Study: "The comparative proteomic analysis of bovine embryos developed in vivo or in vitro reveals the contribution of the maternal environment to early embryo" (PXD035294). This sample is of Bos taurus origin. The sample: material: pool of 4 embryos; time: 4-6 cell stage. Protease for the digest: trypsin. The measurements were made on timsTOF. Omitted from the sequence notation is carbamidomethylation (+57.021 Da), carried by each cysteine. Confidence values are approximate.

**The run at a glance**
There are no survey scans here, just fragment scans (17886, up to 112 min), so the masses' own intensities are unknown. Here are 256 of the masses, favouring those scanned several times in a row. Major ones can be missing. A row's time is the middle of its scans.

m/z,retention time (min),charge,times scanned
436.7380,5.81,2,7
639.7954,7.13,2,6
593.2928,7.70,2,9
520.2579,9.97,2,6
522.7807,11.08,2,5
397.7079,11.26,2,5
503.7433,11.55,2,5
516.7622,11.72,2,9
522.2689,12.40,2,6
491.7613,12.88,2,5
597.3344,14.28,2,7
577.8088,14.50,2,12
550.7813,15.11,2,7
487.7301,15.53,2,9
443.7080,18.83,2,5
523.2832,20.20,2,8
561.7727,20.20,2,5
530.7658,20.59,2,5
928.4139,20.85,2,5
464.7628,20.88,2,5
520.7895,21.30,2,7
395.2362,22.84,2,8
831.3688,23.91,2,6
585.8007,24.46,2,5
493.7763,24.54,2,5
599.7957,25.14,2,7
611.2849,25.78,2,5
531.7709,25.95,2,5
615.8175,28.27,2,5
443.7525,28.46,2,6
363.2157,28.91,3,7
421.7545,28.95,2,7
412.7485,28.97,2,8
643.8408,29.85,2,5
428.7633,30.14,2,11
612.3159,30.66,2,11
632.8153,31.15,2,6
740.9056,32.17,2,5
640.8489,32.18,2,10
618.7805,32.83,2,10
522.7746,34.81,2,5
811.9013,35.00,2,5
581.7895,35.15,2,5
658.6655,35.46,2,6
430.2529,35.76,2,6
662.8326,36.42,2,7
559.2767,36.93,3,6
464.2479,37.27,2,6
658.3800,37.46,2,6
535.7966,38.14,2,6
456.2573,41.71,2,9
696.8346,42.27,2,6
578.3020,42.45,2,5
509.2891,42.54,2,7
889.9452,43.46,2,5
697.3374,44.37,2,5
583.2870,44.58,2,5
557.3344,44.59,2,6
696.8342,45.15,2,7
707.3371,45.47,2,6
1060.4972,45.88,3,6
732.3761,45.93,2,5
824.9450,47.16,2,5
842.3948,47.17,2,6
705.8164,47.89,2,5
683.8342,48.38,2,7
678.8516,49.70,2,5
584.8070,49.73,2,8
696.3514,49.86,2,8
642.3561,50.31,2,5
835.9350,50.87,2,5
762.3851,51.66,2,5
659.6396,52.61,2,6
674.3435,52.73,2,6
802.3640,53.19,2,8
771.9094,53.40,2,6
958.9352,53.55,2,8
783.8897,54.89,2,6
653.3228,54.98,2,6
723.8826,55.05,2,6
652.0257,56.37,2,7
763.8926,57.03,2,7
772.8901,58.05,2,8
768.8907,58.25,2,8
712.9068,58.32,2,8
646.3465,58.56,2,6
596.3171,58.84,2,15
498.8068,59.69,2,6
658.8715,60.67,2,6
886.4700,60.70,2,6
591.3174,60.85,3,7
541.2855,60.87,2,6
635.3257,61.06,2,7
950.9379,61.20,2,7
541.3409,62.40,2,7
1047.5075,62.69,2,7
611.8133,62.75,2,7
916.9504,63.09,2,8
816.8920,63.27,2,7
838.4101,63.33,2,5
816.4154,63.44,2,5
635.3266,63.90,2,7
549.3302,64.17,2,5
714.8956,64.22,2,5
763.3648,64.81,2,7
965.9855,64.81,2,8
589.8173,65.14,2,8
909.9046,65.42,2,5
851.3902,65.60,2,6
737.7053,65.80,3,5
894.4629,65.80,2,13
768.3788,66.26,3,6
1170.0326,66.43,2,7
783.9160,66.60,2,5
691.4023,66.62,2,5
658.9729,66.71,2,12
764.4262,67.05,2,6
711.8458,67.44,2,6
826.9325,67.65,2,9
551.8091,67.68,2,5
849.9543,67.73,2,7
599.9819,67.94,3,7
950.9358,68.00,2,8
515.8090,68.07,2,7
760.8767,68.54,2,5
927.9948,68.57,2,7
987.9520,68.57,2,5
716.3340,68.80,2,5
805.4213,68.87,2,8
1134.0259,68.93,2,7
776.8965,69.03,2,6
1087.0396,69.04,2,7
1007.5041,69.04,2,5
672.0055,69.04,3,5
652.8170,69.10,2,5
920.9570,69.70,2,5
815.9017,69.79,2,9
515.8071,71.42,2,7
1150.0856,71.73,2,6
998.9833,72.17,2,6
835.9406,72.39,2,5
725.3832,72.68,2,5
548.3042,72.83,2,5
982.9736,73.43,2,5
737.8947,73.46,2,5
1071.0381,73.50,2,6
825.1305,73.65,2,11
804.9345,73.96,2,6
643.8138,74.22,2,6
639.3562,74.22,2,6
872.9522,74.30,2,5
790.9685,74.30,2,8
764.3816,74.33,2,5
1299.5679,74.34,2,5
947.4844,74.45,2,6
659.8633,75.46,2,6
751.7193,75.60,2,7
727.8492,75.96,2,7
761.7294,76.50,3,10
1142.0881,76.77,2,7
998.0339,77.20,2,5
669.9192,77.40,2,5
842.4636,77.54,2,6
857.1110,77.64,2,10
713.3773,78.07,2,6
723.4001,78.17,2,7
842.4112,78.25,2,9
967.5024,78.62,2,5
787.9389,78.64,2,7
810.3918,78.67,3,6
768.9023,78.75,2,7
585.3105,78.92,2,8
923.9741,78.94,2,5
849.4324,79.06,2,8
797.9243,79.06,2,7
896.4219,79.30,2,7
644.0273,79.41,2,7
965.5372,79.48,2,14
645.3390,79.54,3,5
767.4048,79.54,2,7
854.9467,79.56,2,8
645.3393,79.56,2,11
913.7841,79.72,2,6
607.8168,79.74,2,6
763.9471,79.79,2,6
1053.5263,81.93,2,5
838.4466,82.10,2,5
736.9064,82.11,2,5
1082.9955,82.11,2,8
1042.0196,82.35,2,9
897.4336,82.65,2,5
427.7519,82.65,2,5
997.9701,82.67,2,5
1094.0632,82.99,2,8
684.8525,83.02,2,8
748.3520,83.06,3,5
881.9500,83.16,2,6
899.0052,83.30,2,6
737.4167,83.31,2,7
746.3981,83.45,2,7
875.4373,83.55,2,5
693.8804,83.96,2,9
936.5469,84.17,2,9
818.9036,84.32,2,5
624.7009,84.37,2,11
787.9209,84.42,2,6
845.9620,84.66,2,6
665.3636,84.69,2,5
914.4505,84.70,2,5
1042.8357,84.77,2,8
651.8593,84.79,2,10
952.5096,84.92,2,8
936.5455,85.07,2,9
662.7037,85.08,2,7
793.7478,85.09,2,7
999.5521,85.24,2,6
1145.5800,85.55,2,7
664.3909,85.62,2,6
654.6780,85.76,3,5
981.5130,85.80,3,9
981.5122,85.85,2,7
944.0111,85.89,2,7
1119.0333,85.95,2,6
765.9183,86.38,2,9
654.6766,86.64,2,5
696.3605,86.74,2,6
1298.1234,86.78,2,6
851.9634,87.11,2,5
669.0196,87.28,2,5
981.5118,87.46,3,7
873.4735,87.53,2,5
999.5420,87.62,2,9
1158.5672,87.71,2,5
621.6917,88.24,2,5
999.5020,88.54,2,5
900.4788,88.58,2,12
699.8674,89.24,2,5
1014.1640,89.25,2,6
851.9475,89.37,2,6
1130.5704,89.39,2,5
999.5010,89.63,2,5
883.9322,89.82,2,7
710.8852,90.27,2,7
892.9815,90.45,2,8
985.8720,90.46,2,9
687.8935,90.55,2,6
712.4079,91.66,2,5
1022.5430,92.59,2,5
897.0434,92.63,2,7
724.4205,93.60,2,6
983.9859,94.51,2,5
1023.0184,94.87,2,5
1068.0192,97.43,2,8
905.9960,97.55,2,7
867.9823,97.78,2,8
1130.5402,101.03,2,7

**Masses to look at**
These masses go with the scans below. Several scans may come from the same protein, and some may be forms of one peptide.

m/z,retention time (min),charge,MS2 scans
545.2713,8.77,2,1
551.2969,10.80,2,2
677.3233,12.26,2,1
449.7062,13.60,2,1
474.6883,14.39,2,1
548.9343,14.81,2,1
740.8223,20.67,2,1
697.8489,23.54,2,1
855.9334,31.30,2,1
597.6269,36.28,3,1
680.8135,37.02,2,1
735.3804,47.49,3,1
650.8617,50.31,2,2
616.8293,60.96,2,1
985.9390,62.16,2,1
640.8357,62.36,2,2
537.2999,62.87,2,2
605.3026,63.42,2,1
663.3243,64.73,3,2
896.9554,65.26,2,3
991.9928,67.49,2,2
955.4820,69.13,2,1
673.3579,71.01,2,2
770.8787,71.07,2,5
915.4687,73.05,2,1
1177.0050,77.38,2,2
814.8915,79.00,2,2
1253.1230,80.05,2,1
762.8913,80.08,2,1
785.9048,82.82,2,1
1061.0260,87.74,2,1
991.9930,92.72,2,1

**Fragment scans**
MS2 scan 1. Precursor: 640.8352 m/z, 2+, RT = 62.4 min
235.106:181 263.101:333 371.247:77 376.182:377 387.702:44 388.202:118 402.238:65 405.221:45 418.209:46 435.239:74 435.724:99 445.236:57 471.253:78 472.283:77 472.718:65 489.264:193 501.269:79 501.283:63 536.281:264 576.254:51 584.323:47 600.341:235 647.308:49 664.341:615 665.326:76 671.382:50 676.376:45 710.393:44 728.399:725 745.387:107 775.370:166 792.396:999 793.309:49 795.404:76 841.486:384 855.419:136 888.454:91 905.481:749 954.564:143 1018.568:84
Ranked matches:
1. DFLLQQTM[Oxidation]LR (prob. 99%)
Protein: Lactoylglutathione lyase (GLO1, A4FUZ1)
What each peak is:
* 235.106 = a2+
* 263.101 = b2+
* 376.182 = b3+
* 387.702 = y6-H2O++
* 418.209 = y3-NH3+
* 435.239 = y3+
* 471.253 = b4-H2O+
* 472.283 = y4-CH4SO+
* 489.264 = b4+
* 501.283 = y8-NH3++
* 536.281 = y4+
* 600.341 = y5-CH4SO+
* 647.308 = y5-NH3+
* 664.341 = y5+
* 728.399 = y6-CH4SO+
* 745.387 = b6+
* 775.370 = y6-NH3+
* 792.396 = y6+
* 841.486 = y7-CH4SO+
* 888.454 = y7-NH3+
* 905.481 = y7+
* 954.564 = y8-CH4SO+
* 1018.568 = y8+

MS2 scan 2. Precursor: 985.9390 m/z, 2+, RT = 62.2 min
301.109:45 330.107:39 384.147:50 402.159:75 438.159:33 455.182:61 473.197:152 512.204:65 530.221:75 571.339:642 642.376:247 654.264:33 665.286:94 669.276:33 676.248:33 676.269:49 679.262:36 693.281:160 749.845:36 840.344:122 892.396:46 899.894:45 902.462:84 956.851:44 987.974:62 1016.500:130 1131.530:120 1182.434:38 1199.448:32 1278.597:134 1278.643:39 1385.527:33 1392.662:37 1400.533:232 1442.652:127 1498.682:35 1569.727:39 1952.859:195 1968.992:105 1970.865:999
Ranked matches:
1. TANDAGYFDNEMAPVEVK (prob. 99%)
Protein: 3-ketoacyl-CoA thiolase, mitochondrial (ACAA2, Q3T0R7)
What each peak is:
* 384.147 = b4-H2O+
* 402.159 = b4+
* 455.182 = b5-H2O+
* 473.197 = b5+
* 512.204 = b6-H2O+
* 530.221 = b6+
* 571.339 = y5+
* 642.376 = y6+
* 665.286 = a7+
* 676.248 = b7-NH3+
* 693.281 = b7+
* 749.845 = y13++
* 840.344 = b8+
* 899.894 = y16++
* 902.462 = y8+
* 1016.500 = y9+
* 1131.530 = y10+
* 1278.597 = y11+
* 1400.533 = b13+
* 1498.682 = y13+
* 1569.727 = y14+
* 1970.865 = precursor+

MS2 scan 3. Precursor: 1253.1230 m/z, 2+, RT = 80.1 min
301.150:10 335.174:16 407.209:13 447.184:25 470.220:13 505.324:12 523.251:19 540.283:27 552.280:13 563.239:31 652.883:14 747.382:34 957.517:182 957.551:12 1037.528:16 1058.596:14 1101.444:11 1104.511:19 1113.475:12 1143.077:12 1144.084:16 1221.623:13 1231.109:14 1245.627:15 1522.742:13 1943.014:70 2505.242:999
Ranked matches:
1. GYAAAEPTANGVSM[Oxidation]LVPIEDVGSLK (prob. 60%)
Protein: Neutral amino acid transporter B(0) (SLC1A5, Q95JC7), if the peptide is right
What each peak is:
* 563.239 = b6+
* 747.382 = y7+
* 957.517 = y9+
* 1143.077 = y23++
* 1943.014 = y19+
* 2505.242 = precursor+

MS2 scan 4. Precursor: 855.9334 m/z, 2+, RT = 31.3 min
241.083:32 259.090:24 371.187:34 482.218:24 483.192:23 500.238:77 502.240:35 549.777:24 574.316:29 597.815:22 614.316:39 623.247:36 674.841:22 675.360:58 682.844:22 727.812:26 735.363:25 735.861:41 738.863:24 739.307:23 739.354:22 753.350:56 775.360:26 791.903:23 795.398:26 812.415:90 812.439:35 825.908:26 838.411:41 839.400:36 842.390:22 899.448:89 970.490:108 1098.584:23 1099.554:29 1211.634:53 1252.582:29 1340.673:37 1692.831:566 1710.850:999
Ranked matches:
1. QLEELQASHTDLQAK (prob. 99%)
Protein: Coiled-coil domain-containing protein 93 (CCDC93, A0AAA9RRF6)
What each peak is:
* 371.187 = b3+
* 482.218 = b4-H2O+
* 500.238 = b4+
* 549.777 = y10++
* 574.316 = y5+
* 675.360 = y6+
* 735.363 = y13++
* 735.861 = y13++ M+1
* 791.903 = y14++
* 812.415 = b7+
* 899.448 = b8+
* 970.490 = y9+
* 1211.634 = y11+
* 1252.582 = b11+
* 1340.673 = y12+
* 1710.850 = precursor+

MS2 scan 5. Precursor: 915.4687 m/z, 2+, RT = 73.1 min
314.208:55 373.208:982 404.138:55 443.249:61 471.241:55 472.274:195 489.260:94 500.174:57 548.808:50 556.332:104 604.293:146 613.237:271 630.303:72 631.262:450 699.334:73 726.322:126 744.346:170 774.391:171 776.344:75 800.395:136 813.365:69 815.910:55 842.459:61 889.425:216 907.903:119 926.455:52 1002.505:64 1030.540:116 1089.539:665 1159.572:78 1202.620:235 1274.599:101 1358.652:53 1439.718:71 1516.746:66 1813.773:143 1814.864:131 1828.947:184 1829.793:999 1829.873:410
Ranked matches:
1. SLLELDETSQELVPEK (prob. 99%)
Protein: Discs, large (Drosophila) homolog-associated protein 5 (DLGAP5, Q08DQ9)
What each peak is:
* 314.208 = b3+
* 373.208 = y3+
* 443.249 = b4+
* 471.241 = int. LELD
* 472.274 = y4+
* 556.332 = b5+
* 800.395 = b7+
* 842.459 = y7+
* 1030.540 = y9+
* 1159.572 = y10+
* 1274.599 = y11+
* 1358.652 = b12+
* 1439.718 = b13-H2O+
* 1516.746 = y13+

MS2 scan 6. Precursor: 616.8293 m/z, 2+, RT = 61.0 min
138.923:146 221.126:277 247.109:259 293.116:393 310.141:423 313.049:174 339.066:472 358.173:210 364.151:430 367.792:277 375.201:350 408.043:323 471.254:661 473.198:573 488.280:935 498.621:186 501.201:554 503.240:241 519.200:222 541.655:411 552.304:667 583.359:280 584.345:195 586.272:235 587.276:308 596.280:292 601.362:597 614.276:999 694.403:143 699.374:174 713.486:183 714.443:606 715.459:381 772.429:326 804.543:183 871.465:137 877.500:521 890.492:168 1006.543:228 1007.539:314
Ranked matches:
1. EPEYLLLAER (prob. 99%)
Protein: Double-stranded RNA-binding protein Staufen homolog 1 (STAU1, A0AAA9S8L6)
What each peak is:
* 358.173 = y3-NH3+
* 375.201 = y3+
* 471.254 = y4-NH3+
* 488.280 = y4+
* 501.201 = b4-H2O+
* 519.200 = b4+
* 552.304 = y9++
* 583.359 = y5-H2O+
* 584.345 = y5-NH3+
* 601.362 = y5+
* 614.276 = b5-H2O+
* 714.443 = y6+
* 877.500 = y7+
* 1006.543 = y8+

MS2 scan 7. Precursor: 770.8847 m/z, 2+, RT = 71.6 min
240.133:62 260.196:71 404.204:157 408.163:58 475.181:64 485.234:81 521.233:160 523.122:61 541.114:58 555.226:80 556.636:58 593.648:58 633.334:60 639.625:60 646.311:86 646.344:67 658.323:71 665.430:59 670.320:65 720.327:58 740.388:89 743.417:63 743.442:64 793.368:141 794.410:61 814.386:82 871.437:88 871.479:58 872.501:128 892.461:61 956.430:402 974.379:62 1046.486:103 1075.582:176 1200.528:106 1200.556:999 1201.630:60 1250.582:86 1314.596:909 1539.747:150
Ranked matches:
1. ILNPFYM[Oxidation]EIAADK (prob. 90%)
Protein: CMP-N-acetylneuraminate-beta-galactosamide-alpha-2,3-sialyltransferase 4 (ST3GAL4, A0AAA9TT54)
What each peak is:
* 404.204 = y4+
* 555.226 = int. PFYM[Oxidation]
* 646.344 = y6+
* 793.368 = y7+
* 956.430 = y8+
* 1200.556 = y10+
* 1314.596 = y11+

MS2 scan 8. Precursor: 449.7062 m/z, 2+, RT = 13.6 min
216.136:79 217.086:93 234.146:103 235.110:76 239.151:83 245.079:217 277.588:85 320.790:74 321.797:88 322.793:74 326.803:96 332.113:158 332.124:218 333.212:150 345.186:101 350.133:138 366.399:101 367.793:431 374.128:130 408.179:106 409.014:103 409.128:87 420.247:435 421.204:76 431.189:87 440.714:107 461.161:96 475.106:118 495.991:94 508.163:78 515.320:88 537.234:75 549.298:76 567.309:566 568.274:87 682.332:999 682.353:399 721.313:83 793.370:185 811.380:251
Ranked matches:
1. SEDFSVSK (prob. 99%)
Protein: Bucentaur-2 (BCNT2, A0AAF7AHM4)
What each peak is:
* 216.136 = y2-H2O+
* 217.086 = b2+
* 234.146 = y2+
* 245.079 = int. ED
* 332.113 = b3+
* 332.124 = int. DFS-H2O
* 333.212 = y3+
* 350.133 = int. DFS
* 420.247 = y4+
* 440.714 = precursor-H2O++
* 461.161 = b4-H2O+
* 549.298 = y5-H2O+
* 567.309 = y5+
* 682.332 = y6+
* 793.370 = y7-H2O+
* 811.380 = y7+

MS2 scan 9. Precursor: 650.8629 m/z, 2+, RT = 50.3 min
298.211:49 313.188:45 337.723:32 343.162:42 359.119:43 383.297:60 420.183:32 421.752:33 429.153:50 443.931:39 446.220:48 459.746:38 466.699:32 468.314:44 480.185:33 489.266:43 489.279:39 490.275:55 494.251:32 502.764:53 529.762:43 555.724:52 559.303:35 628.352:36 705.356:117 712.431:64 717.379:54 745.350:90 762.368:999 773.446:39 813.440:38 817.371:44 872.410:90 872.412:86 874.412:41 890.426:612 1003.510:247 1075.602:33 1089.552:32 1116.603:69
Ranked matches:
1. ALLLQGTDSLNR (prob. 99%)
Protein: Vesicle transport through interaction with t-SNAREs homolog 1B (VTI1B, Q2KIU0)
What each peak is:
* 298.211 = b3+
* 468.314 = int. LLLQ
* 489.279 = y4+
* 705.356 = y6+
* 745.350 = y7-NH3+
* 762.368 = y7+
* 872.412 = y8-H2O+
* 890.426 = y8+
* 1003.510 = y9+
* 1116.603 = y10+

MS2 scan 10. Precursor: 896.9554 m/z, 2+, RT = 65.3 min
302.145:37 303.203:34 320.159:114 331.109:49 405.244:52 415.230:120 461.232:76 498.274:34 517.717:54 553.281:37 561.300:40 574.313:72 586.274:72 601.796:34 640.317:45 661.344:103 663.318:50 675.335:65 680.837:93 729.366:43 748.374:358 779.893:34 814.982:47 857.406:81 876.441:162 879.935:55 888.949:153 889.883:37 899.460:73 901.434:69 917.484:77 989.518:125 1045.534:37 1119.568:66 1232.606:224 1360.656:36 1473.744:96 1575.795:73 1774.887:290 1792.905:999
Ranked matches:
1. FATLQNELQSSLDAQK (prob. 99%)
Protein: Solute carrier family 53 member 1 (XPR1, A0AAA9TYG5)
What each peak is:
* 302.145 = b3-H2O+
* 320.159 = b3+
* 415.230 = b4-H2O+
* 461.232 = y4+
* 561.300 = b5+
* 574.313 = y5+
* 661.344 = y6+
* 675.335 = b6+
* 680.837 = y12++
* 748.374 = y7+
* 876.441 = y8+
* 899.460 = b8-H2O+
* 917.484 = b8+
* 989.518 = y9+
* 1045.534 = b9+
* 1232.606 = y11+
* 1360.656 = y12+
* 1473.744 = y13+
* 1792.905 = precursor+

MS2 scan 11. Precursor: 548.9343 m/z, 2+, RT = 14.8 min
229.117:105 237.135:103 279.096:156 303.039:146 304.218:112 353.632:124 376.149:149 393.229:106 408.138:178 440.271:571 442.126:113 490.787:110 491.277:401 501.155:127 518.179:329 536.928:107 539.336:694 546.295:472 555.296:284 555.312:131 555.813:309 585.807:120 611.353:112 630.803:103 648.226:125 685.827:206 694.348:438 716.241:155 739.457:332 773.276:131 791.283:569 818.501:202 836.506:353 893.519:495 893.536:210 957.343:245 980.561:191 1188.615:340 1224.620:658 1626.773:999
Ranked matches: no peptide assigned

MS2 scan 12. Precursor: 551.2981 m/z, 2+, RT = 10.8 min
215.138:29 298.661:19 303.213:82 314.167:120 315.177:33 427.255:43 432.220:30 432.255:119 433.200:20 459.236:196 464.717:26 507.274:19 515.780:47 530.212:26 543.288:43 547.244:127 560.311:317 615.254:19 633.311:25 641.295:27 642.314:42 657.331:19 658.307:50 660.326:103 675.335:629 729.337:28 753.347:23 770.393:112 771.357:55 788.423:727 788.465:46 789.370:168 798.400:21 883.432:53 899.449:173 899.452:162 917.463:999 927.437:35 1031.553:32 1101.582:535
Ranked matches:
1. ALELDQERK (prob. 99%)
Protein: Radixin (RDX, Q32LP2)
What each peak is:
* 303.213 = y2+
* 314.167 = b3+
* 427.255 = b4+
* 432.255 = y3+
* 459.236 = y7++
* 507.274 = y8-NH3++
* 515.780 = y8++
* 543.288 = y4-NH3+
* 560.311 = y4+
* 657.331 = y5-H2O+
* 658.307 = y5-NH3+
* 675.335 = y5+
* 788.423 = y6+
* 899.452 = y7-H2O+
* 917.463 = y7+
* 1101.582 = precursor+

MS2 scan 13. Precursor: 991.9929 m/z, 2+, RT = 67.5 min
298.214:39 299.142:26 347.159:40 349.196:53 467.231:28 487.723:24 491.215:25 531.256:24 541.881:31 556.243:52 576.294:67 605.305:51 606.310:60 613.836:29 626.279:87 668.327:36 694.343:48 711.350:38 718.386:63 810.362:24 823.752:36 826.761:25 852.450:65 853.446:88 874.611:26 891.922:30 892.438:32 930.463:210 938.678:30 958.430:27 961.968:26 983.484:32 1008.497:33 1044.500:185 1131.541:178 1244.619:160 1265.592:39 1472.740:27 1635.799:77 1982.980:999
Ranked matches:
1. ALYYDLISNPDIHGTYK (prob. 99%)
Protein: Pigment epithelium-derived factor (SERPINF1, Q95121)
What each peak is:
* 605.305 = y5+
* 626.279 = b5+
* 718.386 = y6+
* 852.450 = b7+
* 930.463 = y8+
* 983.484 = precursor-NH3++
* 1044.500 = y9+
* 1131.541 = y10+
* 1244.619 = y11+
* 1265.592 = b11+
* 1472.740 = y13+
* 1635.799 = y14+
* 1982.980 = precursor+

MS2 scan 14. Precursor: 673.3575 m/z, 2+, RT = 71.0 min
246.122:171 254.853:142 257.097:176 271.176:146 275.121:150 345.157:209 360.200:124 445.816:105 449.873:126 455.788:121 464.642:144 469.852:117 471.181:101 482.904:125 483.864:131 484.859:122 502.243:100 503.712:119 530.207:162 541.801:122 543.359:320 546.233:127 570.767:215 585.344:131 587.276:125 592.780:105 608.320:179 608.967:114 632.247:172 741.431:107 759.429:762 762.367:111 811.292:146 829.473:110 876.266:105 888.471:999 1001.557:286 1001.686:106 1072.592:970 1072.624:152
Ranked matches:
1. ICALESELAALR (prob. 90%)
Protein: Mitochondrial fission regulator (MTFR1, Q3SZL7)
What each peak is:
* 246.122 = a2+
* 271.176 = y2-NH3+
* 345.157 = b3+
* 543.359 = y5+
* 587.276 = b5+
* 759.429 = y7+
* 888.471 = y8+
* 1001.557 = y9+
* 1072.592 = y10+

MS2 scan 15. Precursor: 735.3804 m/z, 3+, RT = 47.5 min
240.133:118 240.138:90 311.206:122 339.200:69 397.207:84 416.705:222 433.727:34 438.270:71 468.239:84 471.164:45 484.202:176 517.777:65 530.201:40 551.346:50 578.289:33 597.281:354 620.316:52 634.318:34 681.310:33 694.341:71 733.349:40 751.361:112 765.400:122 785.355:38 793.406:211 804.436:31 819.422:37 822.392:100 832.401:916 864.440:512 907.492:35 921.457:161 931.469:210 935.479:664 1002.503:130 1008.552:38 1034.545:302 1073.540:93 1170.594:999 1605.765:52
Ranked matches:
1. IPEEQPVAAVPAAVPDEESKK (prob. 90%)
2. PIEEQPVAAVPAAVPDEESKK (prob. 10%)
The order of two neighbouring residues is in doubt.
Protein: Thioredoxin-related transmembrane protein 2 (TMX2, Q2TBU2)
What each peak is, assuming the first:
* 240.133 = int. PAA
* 339.200 = int. PVAA
* 416.705 = y7++
* 438.270 = int. PVAAV
* 484.202 = int. PEEQ
* 597.281 = b5+
* 620.316 = y5+
* 694.341 = b6+
* 793.406 = b7+
* 804.436 = y16++
* 832.401 = y7+
* 864.440 = b8+
* 931.469 = y8+
* 935.479 = b9+
* 1002.503 = y9+
* 1034.545 = b10+
* 1073.540 = y10+
* 1170.594 = y11+

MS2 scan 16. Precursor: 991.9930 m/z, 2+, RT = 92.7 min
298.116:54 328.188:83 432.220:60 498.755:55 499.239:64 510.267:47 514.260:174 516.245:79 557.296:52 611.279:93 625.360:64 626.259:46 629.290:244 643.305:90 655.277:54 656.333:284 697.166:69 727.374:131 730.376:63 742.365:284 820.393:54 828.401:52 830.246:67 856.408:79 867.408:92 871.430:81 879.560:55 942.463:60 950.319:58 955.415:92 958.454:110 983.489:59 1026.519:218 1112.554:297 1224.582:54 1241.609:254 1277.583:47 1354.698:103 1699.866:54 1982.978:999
Ranked matches:
1. VVEWDIQSGLEAFQSFK (prob. 99%)
Protein: CD58 molecule (CD58, A0AAA9S547)
What each peak is:
* 328.188 = b3+
* 514.260 = b4+
* 611.279 = b5-H2O+
* 629.290 = b5+
* 656.333 = y5+
* 727.374 = y6+
* 742.365 = b6+
* 828.401 = y14++
* 856.408 = y7+
* 942.463 = y16++
* 983.489 = precursor-NH3++
* 1026.519 = y9+
* 1224.582 = y11-NH3+
* 1241.609 = y11+
* 1354.698 = y12+
* 1982.978 = precursor+

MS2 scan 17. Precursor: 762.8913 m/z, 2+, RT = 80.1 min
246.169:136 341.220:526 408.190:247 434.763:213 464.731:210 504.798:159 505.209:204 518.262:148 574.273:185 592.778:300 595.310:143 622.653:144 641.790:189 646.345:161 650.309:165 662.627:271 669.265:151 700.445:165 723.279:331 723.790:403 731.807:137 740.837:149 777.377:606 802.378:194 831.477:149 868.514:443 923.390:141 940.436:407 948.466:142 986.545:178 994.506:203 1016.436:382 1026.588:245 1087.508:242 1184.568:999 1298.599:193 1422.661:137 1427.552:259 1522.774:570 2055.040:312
Against scan 7, the neutral mass is about 15.99 Da lighter. Shared peaks include that scan's y6+. Moved by the same mass: scan 7's y7+ to 777.377, y8+ to 940.436, y10+ to 1184.568, y11+ to 1298.599.
Ranked matches:
1. ILNPFYMEIAADK (prob. 99%)
Protein: CMP-N-acetylneuraminate-beta-galactosamide-alpha-2,3-sialyltransferase 4 (ST3GAL4, A0AAA9TT54)
What each peak is:
* 341.220 = b3+
* 408.190 = int. PFY
* 592.778 = y10++
* 646.345 = y6+
* 777.377 = y7+
* 940.436 = y8+
* 1087.508 = y9+
* 1184.568 = y10+
* 1298.599 = y11+

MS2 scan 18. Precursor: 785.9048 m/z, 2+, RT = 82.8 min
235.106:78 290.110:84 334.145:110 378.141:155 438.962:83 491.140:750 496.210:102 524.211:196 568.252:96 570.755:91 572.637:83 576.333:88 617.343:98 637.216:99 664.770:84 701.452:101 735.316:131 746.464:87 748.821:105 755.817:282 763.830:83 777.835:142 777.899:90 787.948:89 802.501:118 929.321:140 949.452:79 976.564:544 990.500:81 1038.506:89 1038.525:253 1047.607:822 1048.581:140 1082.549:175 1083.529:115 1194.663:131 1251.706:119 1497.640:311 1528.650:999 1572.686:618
Ranked matches:
1. DGFGFASSTVLQLTK (prob. 90%)
Protein: Ectonucleoside triphosphate diphosphohydrolase 5 (ENTPD5, E1BPW0)
What each peak is:
* 524.211 = b5+
* 617.343 = y12-H2O++
* 701.452 = y6+
* 802.501 = y7+
* 976.564 = y9+
* 1047.607 = y10+
* 1194.663 = y11+
* 1251.706 = y12+

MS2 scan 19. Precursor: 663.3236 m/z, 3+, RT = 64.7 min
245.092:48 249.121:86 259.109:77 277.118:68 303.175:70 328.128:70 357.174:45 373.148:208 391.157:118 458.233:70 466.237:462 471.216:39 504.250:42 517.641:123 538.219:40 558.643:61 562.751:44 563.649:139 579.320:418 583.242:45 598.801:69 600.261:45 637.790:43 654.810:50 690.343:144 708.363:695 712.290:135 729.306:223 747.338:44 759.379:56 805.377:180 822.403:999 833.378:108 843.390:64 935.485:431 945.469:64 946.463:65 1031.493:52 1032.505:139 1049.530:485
Ranked matches: no reliable match

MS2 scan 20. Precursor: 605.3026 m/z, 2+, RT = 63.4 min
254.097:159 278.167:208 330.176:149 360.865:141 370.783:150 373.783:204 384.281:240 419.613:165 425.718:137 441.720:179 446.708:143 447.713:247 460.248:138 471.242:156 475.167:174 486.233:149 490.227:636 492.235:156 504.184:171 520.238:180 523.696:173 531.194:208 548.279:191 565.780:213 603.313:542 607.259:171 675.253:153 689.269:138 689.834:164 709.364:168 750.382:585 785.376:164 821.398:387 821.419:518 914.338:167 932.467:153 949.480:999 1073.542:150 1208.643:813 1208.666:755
Ranked matches:
1. M[Oxidation]LQAFLPDMK (prob. 99%)
Protein: Hydroxysteroid (17-beta) dehydrogenase 1 (HSD17B1, Q1JQD0)
What each peak is:
* 490.227 = y4+
* 603.313 = y5+
* 750.382 = y6+
* 821.419 = y7+
* 949.480 = y8+

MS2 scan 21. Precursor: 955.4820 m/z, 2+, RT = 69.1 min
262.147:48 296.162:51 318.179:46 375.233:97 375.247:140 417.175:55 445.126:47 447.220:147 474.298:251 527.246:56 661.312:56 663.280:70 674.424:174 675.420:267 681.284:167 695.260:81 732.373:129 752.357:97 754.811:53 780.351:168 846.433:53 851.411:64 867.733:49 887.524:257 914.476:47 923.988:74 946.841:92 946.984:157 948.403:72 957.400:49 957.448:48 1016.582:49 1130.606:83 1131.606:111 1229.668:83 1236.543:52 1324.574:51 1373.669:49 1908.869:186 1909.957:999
Ranked matches:
1. AFVESM[Oxidation]VNENVSLVISR (prob. 99%)
Protein: COP9 signalosome complex subunit 4 (COPS4, Q3SZA0)
What each peak is:
* 262.147 = y2+
* 318.179 = b3+
* 375.233 = y3+
* 447.220 = b4+
* 474.298 = y4+
* 663.280 = b6-H2O+
* 681.284 = b6+
* 732.373 = y13++
* 752.357 = a7+
* 780.351 = b7+
* 846.433 = y15++
* 887.524 = y8+
* 1130.606 = y10+
* 1131.606 = y10+ M+1
* 1229.668 = y11+
* 1236.543 = b11+
* 1909.957 = precursor+

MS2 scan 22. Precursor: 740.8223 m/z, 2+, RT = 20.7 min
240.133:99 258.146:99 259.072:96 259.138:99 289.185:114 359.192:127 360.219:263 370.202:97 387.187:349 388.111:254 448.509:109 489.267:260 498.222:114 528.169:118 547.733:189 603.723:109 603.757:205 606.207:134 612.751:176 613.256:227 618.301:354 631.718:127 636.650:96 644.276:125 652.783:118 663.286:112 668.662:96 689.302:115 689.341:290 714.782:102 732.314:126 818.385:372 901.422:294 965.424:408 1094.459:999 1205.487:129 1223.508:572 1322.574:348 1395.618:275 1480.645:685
Ranked matches:
1. SAVEEM[Oxidation]EAEEAAAK (prob. 99%)
Protein: Dickkopf-related protein 3 (DKK3, F6PSM0)
What each peak is:
* 240.133 = b3-H2O+
* 258.146 = b3+
* 289.185 = y3+
* 359.192 = a4+
* 360.219 = y4+
* 387.187 = b4+
* 489.267 = y5+
* 498.222 = b5-H2O+
* 547.733 = y10++
* 603.757 = y11-NH3++
* 618.301 = y6+
* 652.783 = y12-H2O++
* 689.341 = y7+
* 732.314 = precursor-NH3++
* 818.385 = y8+
* 901.422 = y9-CH4SO+
* 965.424 = y9+
* 1094.459 = y10+
* 1205.487 = y11-H2O+
* 1223.508 = y11+
* 1322.574 = y12+
* 1480.645 = precursor+

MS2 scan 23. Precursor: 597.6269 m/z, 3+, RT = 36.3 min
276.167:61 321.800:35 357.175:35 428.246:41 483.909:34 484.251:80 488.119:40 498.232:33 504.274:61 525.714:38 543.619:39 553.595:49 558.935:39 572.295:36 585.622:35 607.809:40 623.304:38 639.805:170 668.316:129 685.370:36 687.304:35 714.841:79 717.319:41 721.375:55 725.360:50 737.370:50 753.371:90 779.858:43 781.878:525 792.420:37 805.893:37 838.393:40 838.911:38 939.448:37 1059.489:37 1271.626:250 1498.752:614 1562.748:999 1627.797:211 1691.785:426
Ranked matches:
1. VEGGLGGM[Oxidation]LDRADVETR (prob. 99%)
Protein: Hydroxysteroid (17-beta) dehydrogenase 1 (HSD17B1, Q1JQD0)
What each peak is:
* 276.167 = y2+
* 357.175 = int. EGGL
* 504.274 = y4+
* 607.809 = y11-CH4SO++
* 639.805 = y11++
* 668.316 = y12++
* 717.319 = b8+
* 753.371 = y14++
* 781.878 = y15++
* 1271.626 = y12-CH4SO+
* 1498.752 = y15-CH4SO+
* 1562.748 = y15+
* 1627.797 = y16-CH4SO+
* 1691.785 = y16+

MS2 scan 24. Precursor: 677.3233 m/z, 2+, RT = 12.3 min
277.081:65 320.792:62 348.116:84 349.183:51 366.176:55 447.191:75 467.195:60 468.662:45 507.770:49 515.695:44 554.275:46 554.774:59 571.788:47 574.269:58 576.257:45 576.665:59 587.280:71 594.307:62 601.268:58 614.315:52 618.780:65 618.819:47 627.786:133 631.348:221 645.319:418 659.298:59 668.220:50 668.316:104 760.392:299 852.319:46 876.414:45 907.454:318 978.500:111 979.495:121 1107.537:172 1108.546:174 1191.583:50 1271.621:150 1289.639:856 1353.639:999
Ranked matches:
1. VM[Oxidation]EAFEQAERK (prob. 99%)
Protein: 2-oxoisovalerate dehydrogenase subunit alpha, mitochondrial (BCKDHA, P11178)
What each peak is:
* 447.191 = b4+
* 554.275 = y9++
* 554.774 = y9++ M+1
* 576.257 = b5-H2O+
* 614.315 = y5-NH3+
* 618.780 = y10-H2O++
* 627.786 = y10++
* 631.348 = y5+
* 659.298 = b6-CH4SO+
* 668.316 = precursor-H2O++
* 760.392 = y6+
* 907.454 = y7+
* 978.500 = y8+
* 979.495 = y8+ M+1
* 1107.537 = y9+
* 1108.546 = y9+ M+1
* 1353.639 = precursor+

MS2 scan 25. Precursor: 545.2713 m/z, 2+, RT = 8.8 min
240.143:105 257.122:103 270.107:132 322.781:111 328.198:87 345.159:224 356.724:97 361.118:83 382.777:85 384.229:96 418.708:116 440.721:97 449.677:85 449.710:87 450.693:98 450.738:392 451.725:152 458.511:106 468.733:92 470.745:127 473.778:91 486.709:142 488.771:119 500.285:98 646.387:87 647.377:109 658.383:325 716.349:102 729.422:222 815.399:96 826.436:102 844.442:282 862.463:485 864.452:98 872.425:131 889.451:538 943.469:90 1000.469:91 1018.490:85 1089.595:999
Ranked matches:
1. AECALAQQAK (prob. 90%)
Protein: Kinesin-like protein (KIF2C, A0AAF6DLX8)
What each peak is:
* 328.198 = y3-H2O+
* 345.159 = int. CAL
* 361.118 = b3+
* 658.383 = y6+
* 729.422 = y7+
* 872.425 = y8-NH3+
* 889.451 = y8+
* 1000.469 = y9-H2O+
* 1018.490 = y9+

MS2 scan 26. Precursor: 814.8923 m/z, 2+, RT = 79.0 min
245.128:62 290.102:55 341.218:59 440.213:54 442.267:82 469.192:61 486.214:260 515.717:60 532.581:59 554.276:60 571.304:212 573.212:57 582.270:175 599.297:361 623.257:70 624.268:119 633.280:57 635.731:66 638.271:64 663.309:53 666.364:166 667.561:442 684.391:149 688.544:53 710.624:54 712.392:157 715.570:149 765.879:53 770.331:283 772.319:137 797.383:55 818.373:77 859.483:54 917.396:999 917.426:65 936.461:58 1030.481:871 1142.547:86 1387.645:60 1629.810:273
Ranked matches:
1. LEENLIFFCQMGK (prob. 90%)
Protein: Thiosulfate sulfurtransferase like domain containing 1 (TSTD1, F1MW03)
What each peak is:
* 341.218 = int. NLI
* 469.192 = b4-NH3+
* 486.214 = b4+
* 571.304 = a5+
* 582.270 = b5-NH3+
* 599.297 = b5+
* 623.257 = y5+
* 684.391 = a6+
* 712.392 = b6+
* 770.331 = y6+
* 917.396 = y7+
* 1030.481 = y8+

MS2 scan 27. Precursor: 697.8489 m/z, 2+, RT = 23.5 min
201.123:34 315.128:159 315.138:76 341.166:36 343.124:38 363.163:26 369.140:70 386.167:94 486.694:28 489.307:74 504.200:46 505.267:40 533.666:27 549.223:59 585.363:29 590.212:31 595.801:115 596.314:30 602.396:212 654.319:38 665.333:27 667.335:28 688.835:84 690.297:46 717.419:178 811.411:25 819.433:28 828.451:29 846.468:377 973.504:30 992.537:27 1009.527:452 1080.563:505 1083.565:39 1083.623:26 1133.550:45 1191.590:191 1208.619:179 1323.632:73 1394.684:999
Ranked matches:
1. ADQAYEDIRVSK (prob. 99%)
Protein: Coronin (CORO6, A0A3Q1LG34)
What each peak is:
* 315.128 = b3+
* 363.163 = int. QAY
* 369.140 = b4-NH3+
* 386.167 = b4+
* 489.307 = y4+
* 505.267 = y8++
* 549.223 = b5+
* 585.363 = y5-NH3+
* 595.801 = y10-H2O++
* 602.396 = y5+
* 688.835 = precursor-H2O++
* 717.419 = y6+
* 828.451 = y7-H2O+
* 846.468 = y7+
* 1009.527 = y8+
* 1080.563 = y9+
* 1191.590 = y10-NH3+
* 1208.619 = y10+
* 1323.632 = y11+
* 1394.684 = precursor+

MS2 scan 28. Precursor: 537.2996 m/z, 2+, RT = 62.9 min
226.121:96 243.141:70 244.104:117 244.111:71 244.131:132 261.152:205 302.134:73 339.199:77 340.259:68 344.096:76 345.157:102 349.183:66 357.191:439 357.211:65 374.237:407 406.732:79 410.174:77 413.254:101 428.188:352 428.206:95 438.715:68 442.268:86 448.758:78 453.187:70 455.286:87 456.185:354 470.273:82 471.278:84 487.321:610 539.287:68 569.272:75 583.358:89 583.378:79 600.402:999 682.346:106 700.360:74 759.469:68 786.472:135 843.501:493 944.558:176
Ranked matches:
1. ETGWLLLNK (prob. 99%)
Protein: Cadherin 3 (CDH3, A0AAA9T6Z9)
What each peak is:
* 243.141 = y2-H2O+
* 244.104 = int. GW
* 244.131 = y2-NH3+
* 261.152 = y2+
* 340.259 = int. LLL
* 357.191 = int. GWL
* 357.211 = y3-NH3+
* 374.237 = y3+
* 413.254 = int. WLL
* 456.185 = b4-H2O+
* 470.273 = int. GWLL
* 487.321 = y4+
* 569.272 = b5-H2O+
* 583.378 = y5-NH3+
* 600.402 = y5+
* 682.346 = b6-H2O+
* 700.360 = b6+
* 786.472 = y6+
* 843.501 = y7+
* 944.558 = y8+

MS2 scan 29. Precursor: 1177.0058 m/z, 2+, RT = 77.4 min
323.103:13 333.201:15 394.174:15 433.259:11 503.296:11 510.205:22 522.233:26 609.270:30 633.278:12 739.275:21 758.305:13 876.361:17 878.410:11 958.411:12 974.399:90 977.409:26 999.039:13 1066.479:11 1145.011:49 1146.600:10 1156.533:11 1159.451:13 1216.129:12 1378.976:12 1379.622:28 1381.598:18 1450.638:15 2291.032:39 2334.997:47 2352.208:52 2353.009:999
Ranked matches:
1. FM[Oxidation]VQSM[Oxidation]FAPTDTSDMEAVWK (prob. 90%)
Protein: Vesicle-associated membrane protein-associated protein B (VAPB, A2VDZ9)
What each peak is:
* 394.174 = b3+
* 503.296 = y4+
* 522.233 = b4+
* 609.270 = b5+
* 633.278 = y11-NH3++
* 739.275 = b6-NH3+
* 878.410 = y7+
* 974.399 = b8+
* 1066.479 = y9+
* 1145.011 = precursor-CH4SO++
* 1379.622 = y12+
* 1450.638 = y13+
* 2353.009 = precursor+

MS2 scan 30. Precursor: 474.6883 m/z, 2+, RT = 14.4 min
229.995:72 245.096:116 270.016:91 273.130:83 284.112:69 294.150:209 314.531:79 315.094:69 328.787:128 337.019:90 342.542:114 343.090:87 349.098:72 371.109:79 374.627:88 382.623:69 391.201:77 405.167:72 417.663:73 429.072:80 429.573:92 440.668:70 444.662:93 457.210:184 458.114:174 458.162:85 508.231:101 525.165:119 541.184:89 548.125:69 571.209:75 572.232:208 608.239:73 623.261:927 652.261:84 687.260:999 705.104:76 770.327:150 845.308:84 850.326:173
Ranked matches:
1. NFDDYM[Oxidation]K (prob. 99%)
Protein: Fatty acid-binding protein, heart (FABP3, P10790) (or a close relative)
What each peak is:
* 245.096 = b2-NH3+
* 294.150 = y2+
* 417.663 = y6++
* 457.210 = y3+
* 572.232 = y4+
* 623.261 = y5-CH4SO+
* 687.260 = y5+
* 770.327 = y6-CH4SO+

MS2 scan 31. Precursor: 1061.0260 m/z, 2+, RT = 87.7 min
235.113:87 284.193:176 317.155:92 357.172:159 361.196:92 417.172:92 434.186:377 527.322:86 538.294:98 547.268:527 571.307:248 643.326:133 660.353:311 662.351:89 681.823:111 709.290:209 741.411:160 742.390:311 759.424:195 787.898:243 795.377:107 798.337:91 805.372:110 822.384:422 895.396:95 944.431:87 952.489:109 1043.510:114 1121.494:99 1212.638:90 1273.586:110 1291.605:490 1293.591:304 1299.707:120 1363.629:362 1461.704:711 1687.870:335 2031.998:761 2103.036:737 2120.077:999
Ranked matches:
1. YAVGSACIGGGQGIAVIIENTA (prob. 90%)
Protein: 3-ketoacyl-CoA thiolase, mitochondrial (ACAA2, Q3T0R7)
What each peak is:
* 284.193 = int. IAV
* 357.172 = int. IEN
* 434.186 = y4+
* 547.268 = y5+
* 643.326 = y6-NH3+
* 660.353 = y6+
* 709.290 = b7+
* 741.411 = y7-H2O+
* 742.390 = y7-NH3+
* 759.424 = y7+
* 822.384 = b8+
* 1121.494 = b12+
* 1273.586 = b14-H2O+
* 1291.605 = b14+
* 1461.704 = b16+
* 1687.870 = b18+
* 2031.998 = b21+

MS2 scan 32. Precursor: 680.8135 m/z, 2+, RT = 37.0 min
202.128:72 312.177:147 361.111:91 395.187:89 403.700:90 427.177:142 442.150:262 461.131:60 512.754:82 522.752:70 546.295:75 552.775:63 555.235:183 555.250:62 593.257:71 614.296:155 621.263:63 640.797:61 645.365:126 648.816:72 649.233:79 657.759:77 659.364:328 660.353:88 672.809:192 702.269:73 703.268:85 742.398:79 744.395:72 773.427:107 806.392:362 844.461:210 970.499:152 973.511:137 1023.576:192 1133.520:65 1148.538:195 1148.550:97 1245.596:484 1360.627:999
Ranked matches:
1. DPNDLM[Oxidation]FTVHR (prob. 99%)
Protein: Cadherin 3 (CDH3, A0AAA9T6Z9)
What each peak is:
* 312.177 = y2+
* 395.187 = y6-NH3++
* 403.700 = y6++
* 442.150 = b4+
* 555.235 = b5+
* 614.296 = y10-H2O++
* 648.816 = precursor-CH4SO++
* 659.364 = y5+
* 702.269 = b6+
* 742.398 = y6-CH4SO+
* 806.392 = y6+
* 970.499 = y8-CH4SO+
* 1148.550 = y9+
* 1245.596 = y10+
* 1360.627 = precursor+

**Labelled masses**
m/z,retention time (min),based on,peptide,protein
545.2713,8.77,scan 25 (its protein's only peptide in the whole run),AECALAQQAK,KIF2C (rests on one peptide)
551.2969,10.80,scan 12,ALELDQERK,RDX
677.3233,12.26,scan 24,VM[Oxidation]EAFEQAERK,BCKDHA
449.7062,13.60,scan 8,SEDFSVSK,BCNT2
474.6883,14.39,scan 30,NFDDYM[Oxidation]K,FABP3 (or a close relative)
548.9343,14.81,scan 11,no label,-
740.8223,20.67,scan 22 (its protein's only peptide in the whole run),SAVEEM[Oxidation]EAEEAAAK,DKK3 (rests on one peptide)
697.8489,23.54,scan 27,ADQAYEDIRVSK,CORO6
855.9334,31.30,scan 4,QLEELQASHTDLQAK,CCDC93
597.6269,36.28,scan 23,VEGGLGGM[Oxidation]LDRADVETR,HSD17B1
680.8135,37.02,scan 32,DPNDLM[Oxidation]FTVHR,CDH3
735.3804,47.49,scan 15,IPEEQPVAAVPAAVPDEESKK,TMX2
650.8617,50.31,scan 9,ALLLQGTDSLNR,VTI1B
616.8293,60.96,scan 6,EPEYLLLAER,STAU1
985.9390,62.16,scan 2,TANDAGYFDNEMAPVEVK,ACAA2
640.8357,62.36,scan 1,DFLLQQTM[Oxidation]LR,GLO1
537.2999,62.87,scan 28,ETGWLLLNK,CDH3
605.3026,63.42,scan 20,M[Oxidation]LQAFLPDMK,HSD17B1
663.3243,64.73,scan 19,no label,-
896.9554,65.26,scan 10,FATLQNELQSSLDAQK,XPR1
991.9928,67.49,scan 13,ALYYDLISNPDIHGTYK,SERPINF1
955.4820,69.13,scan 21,AFVESM[Oxidation]VNENVSLVISR,COPS4
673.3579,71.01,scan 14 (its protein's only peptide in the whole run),ICALESELAALR,MTFR1 (rests on one peptide)
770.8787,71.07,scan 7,ILNPFYM[Oxidation]EIAADK,ST3GAL4
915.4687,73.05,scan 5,SLLELDETSQELVPEK,DLGAP5
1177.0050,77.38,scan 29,FM[Oxidation]VQSM[Oxidation]FAPTDTSDMEAVWK,VAPB
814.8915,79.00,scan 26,LEENLIFFCQMGK,TSTD1
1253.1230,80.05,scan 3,GYAAAEPTANGVSM[Oxidation]LVPIEDVGSLK (uncertain),"SLC1A5, if the peptide is right"
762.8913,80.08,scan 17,ILNPFYMEIAADK,ST3GAL4
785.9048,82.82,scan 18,DGFGFASSTVLQLTK,ENTPD5
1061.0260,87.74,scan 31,YAVGSACIGGGQGIAVIIENTA,ACAA2
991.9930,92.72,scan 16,VVEWDIQSGLEAFQSFK,CD58

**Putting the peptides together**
- Scans 2 and 31: 2 peptides of 3-ketoacyl-CoA thiolase, mitochondrial (ACAA2, Q3T0R7). These scans cover residues 192-209 and 376-397 of its 397 residues.
- Scans 20 and 23: 2 peptides of Hydroxysteroid (17-beta) dehydrogenase 1 (HSD17B1, Q1JQD0). These scans cover residues 122-131 and 197-213 of its 317 residues.
- Scans 28 and 32: 2 peptides of Cadherin 3 (CDH3, A0AAA9T6Z9). These scans cover residues 213-221 and 314-324 of its 879 residues.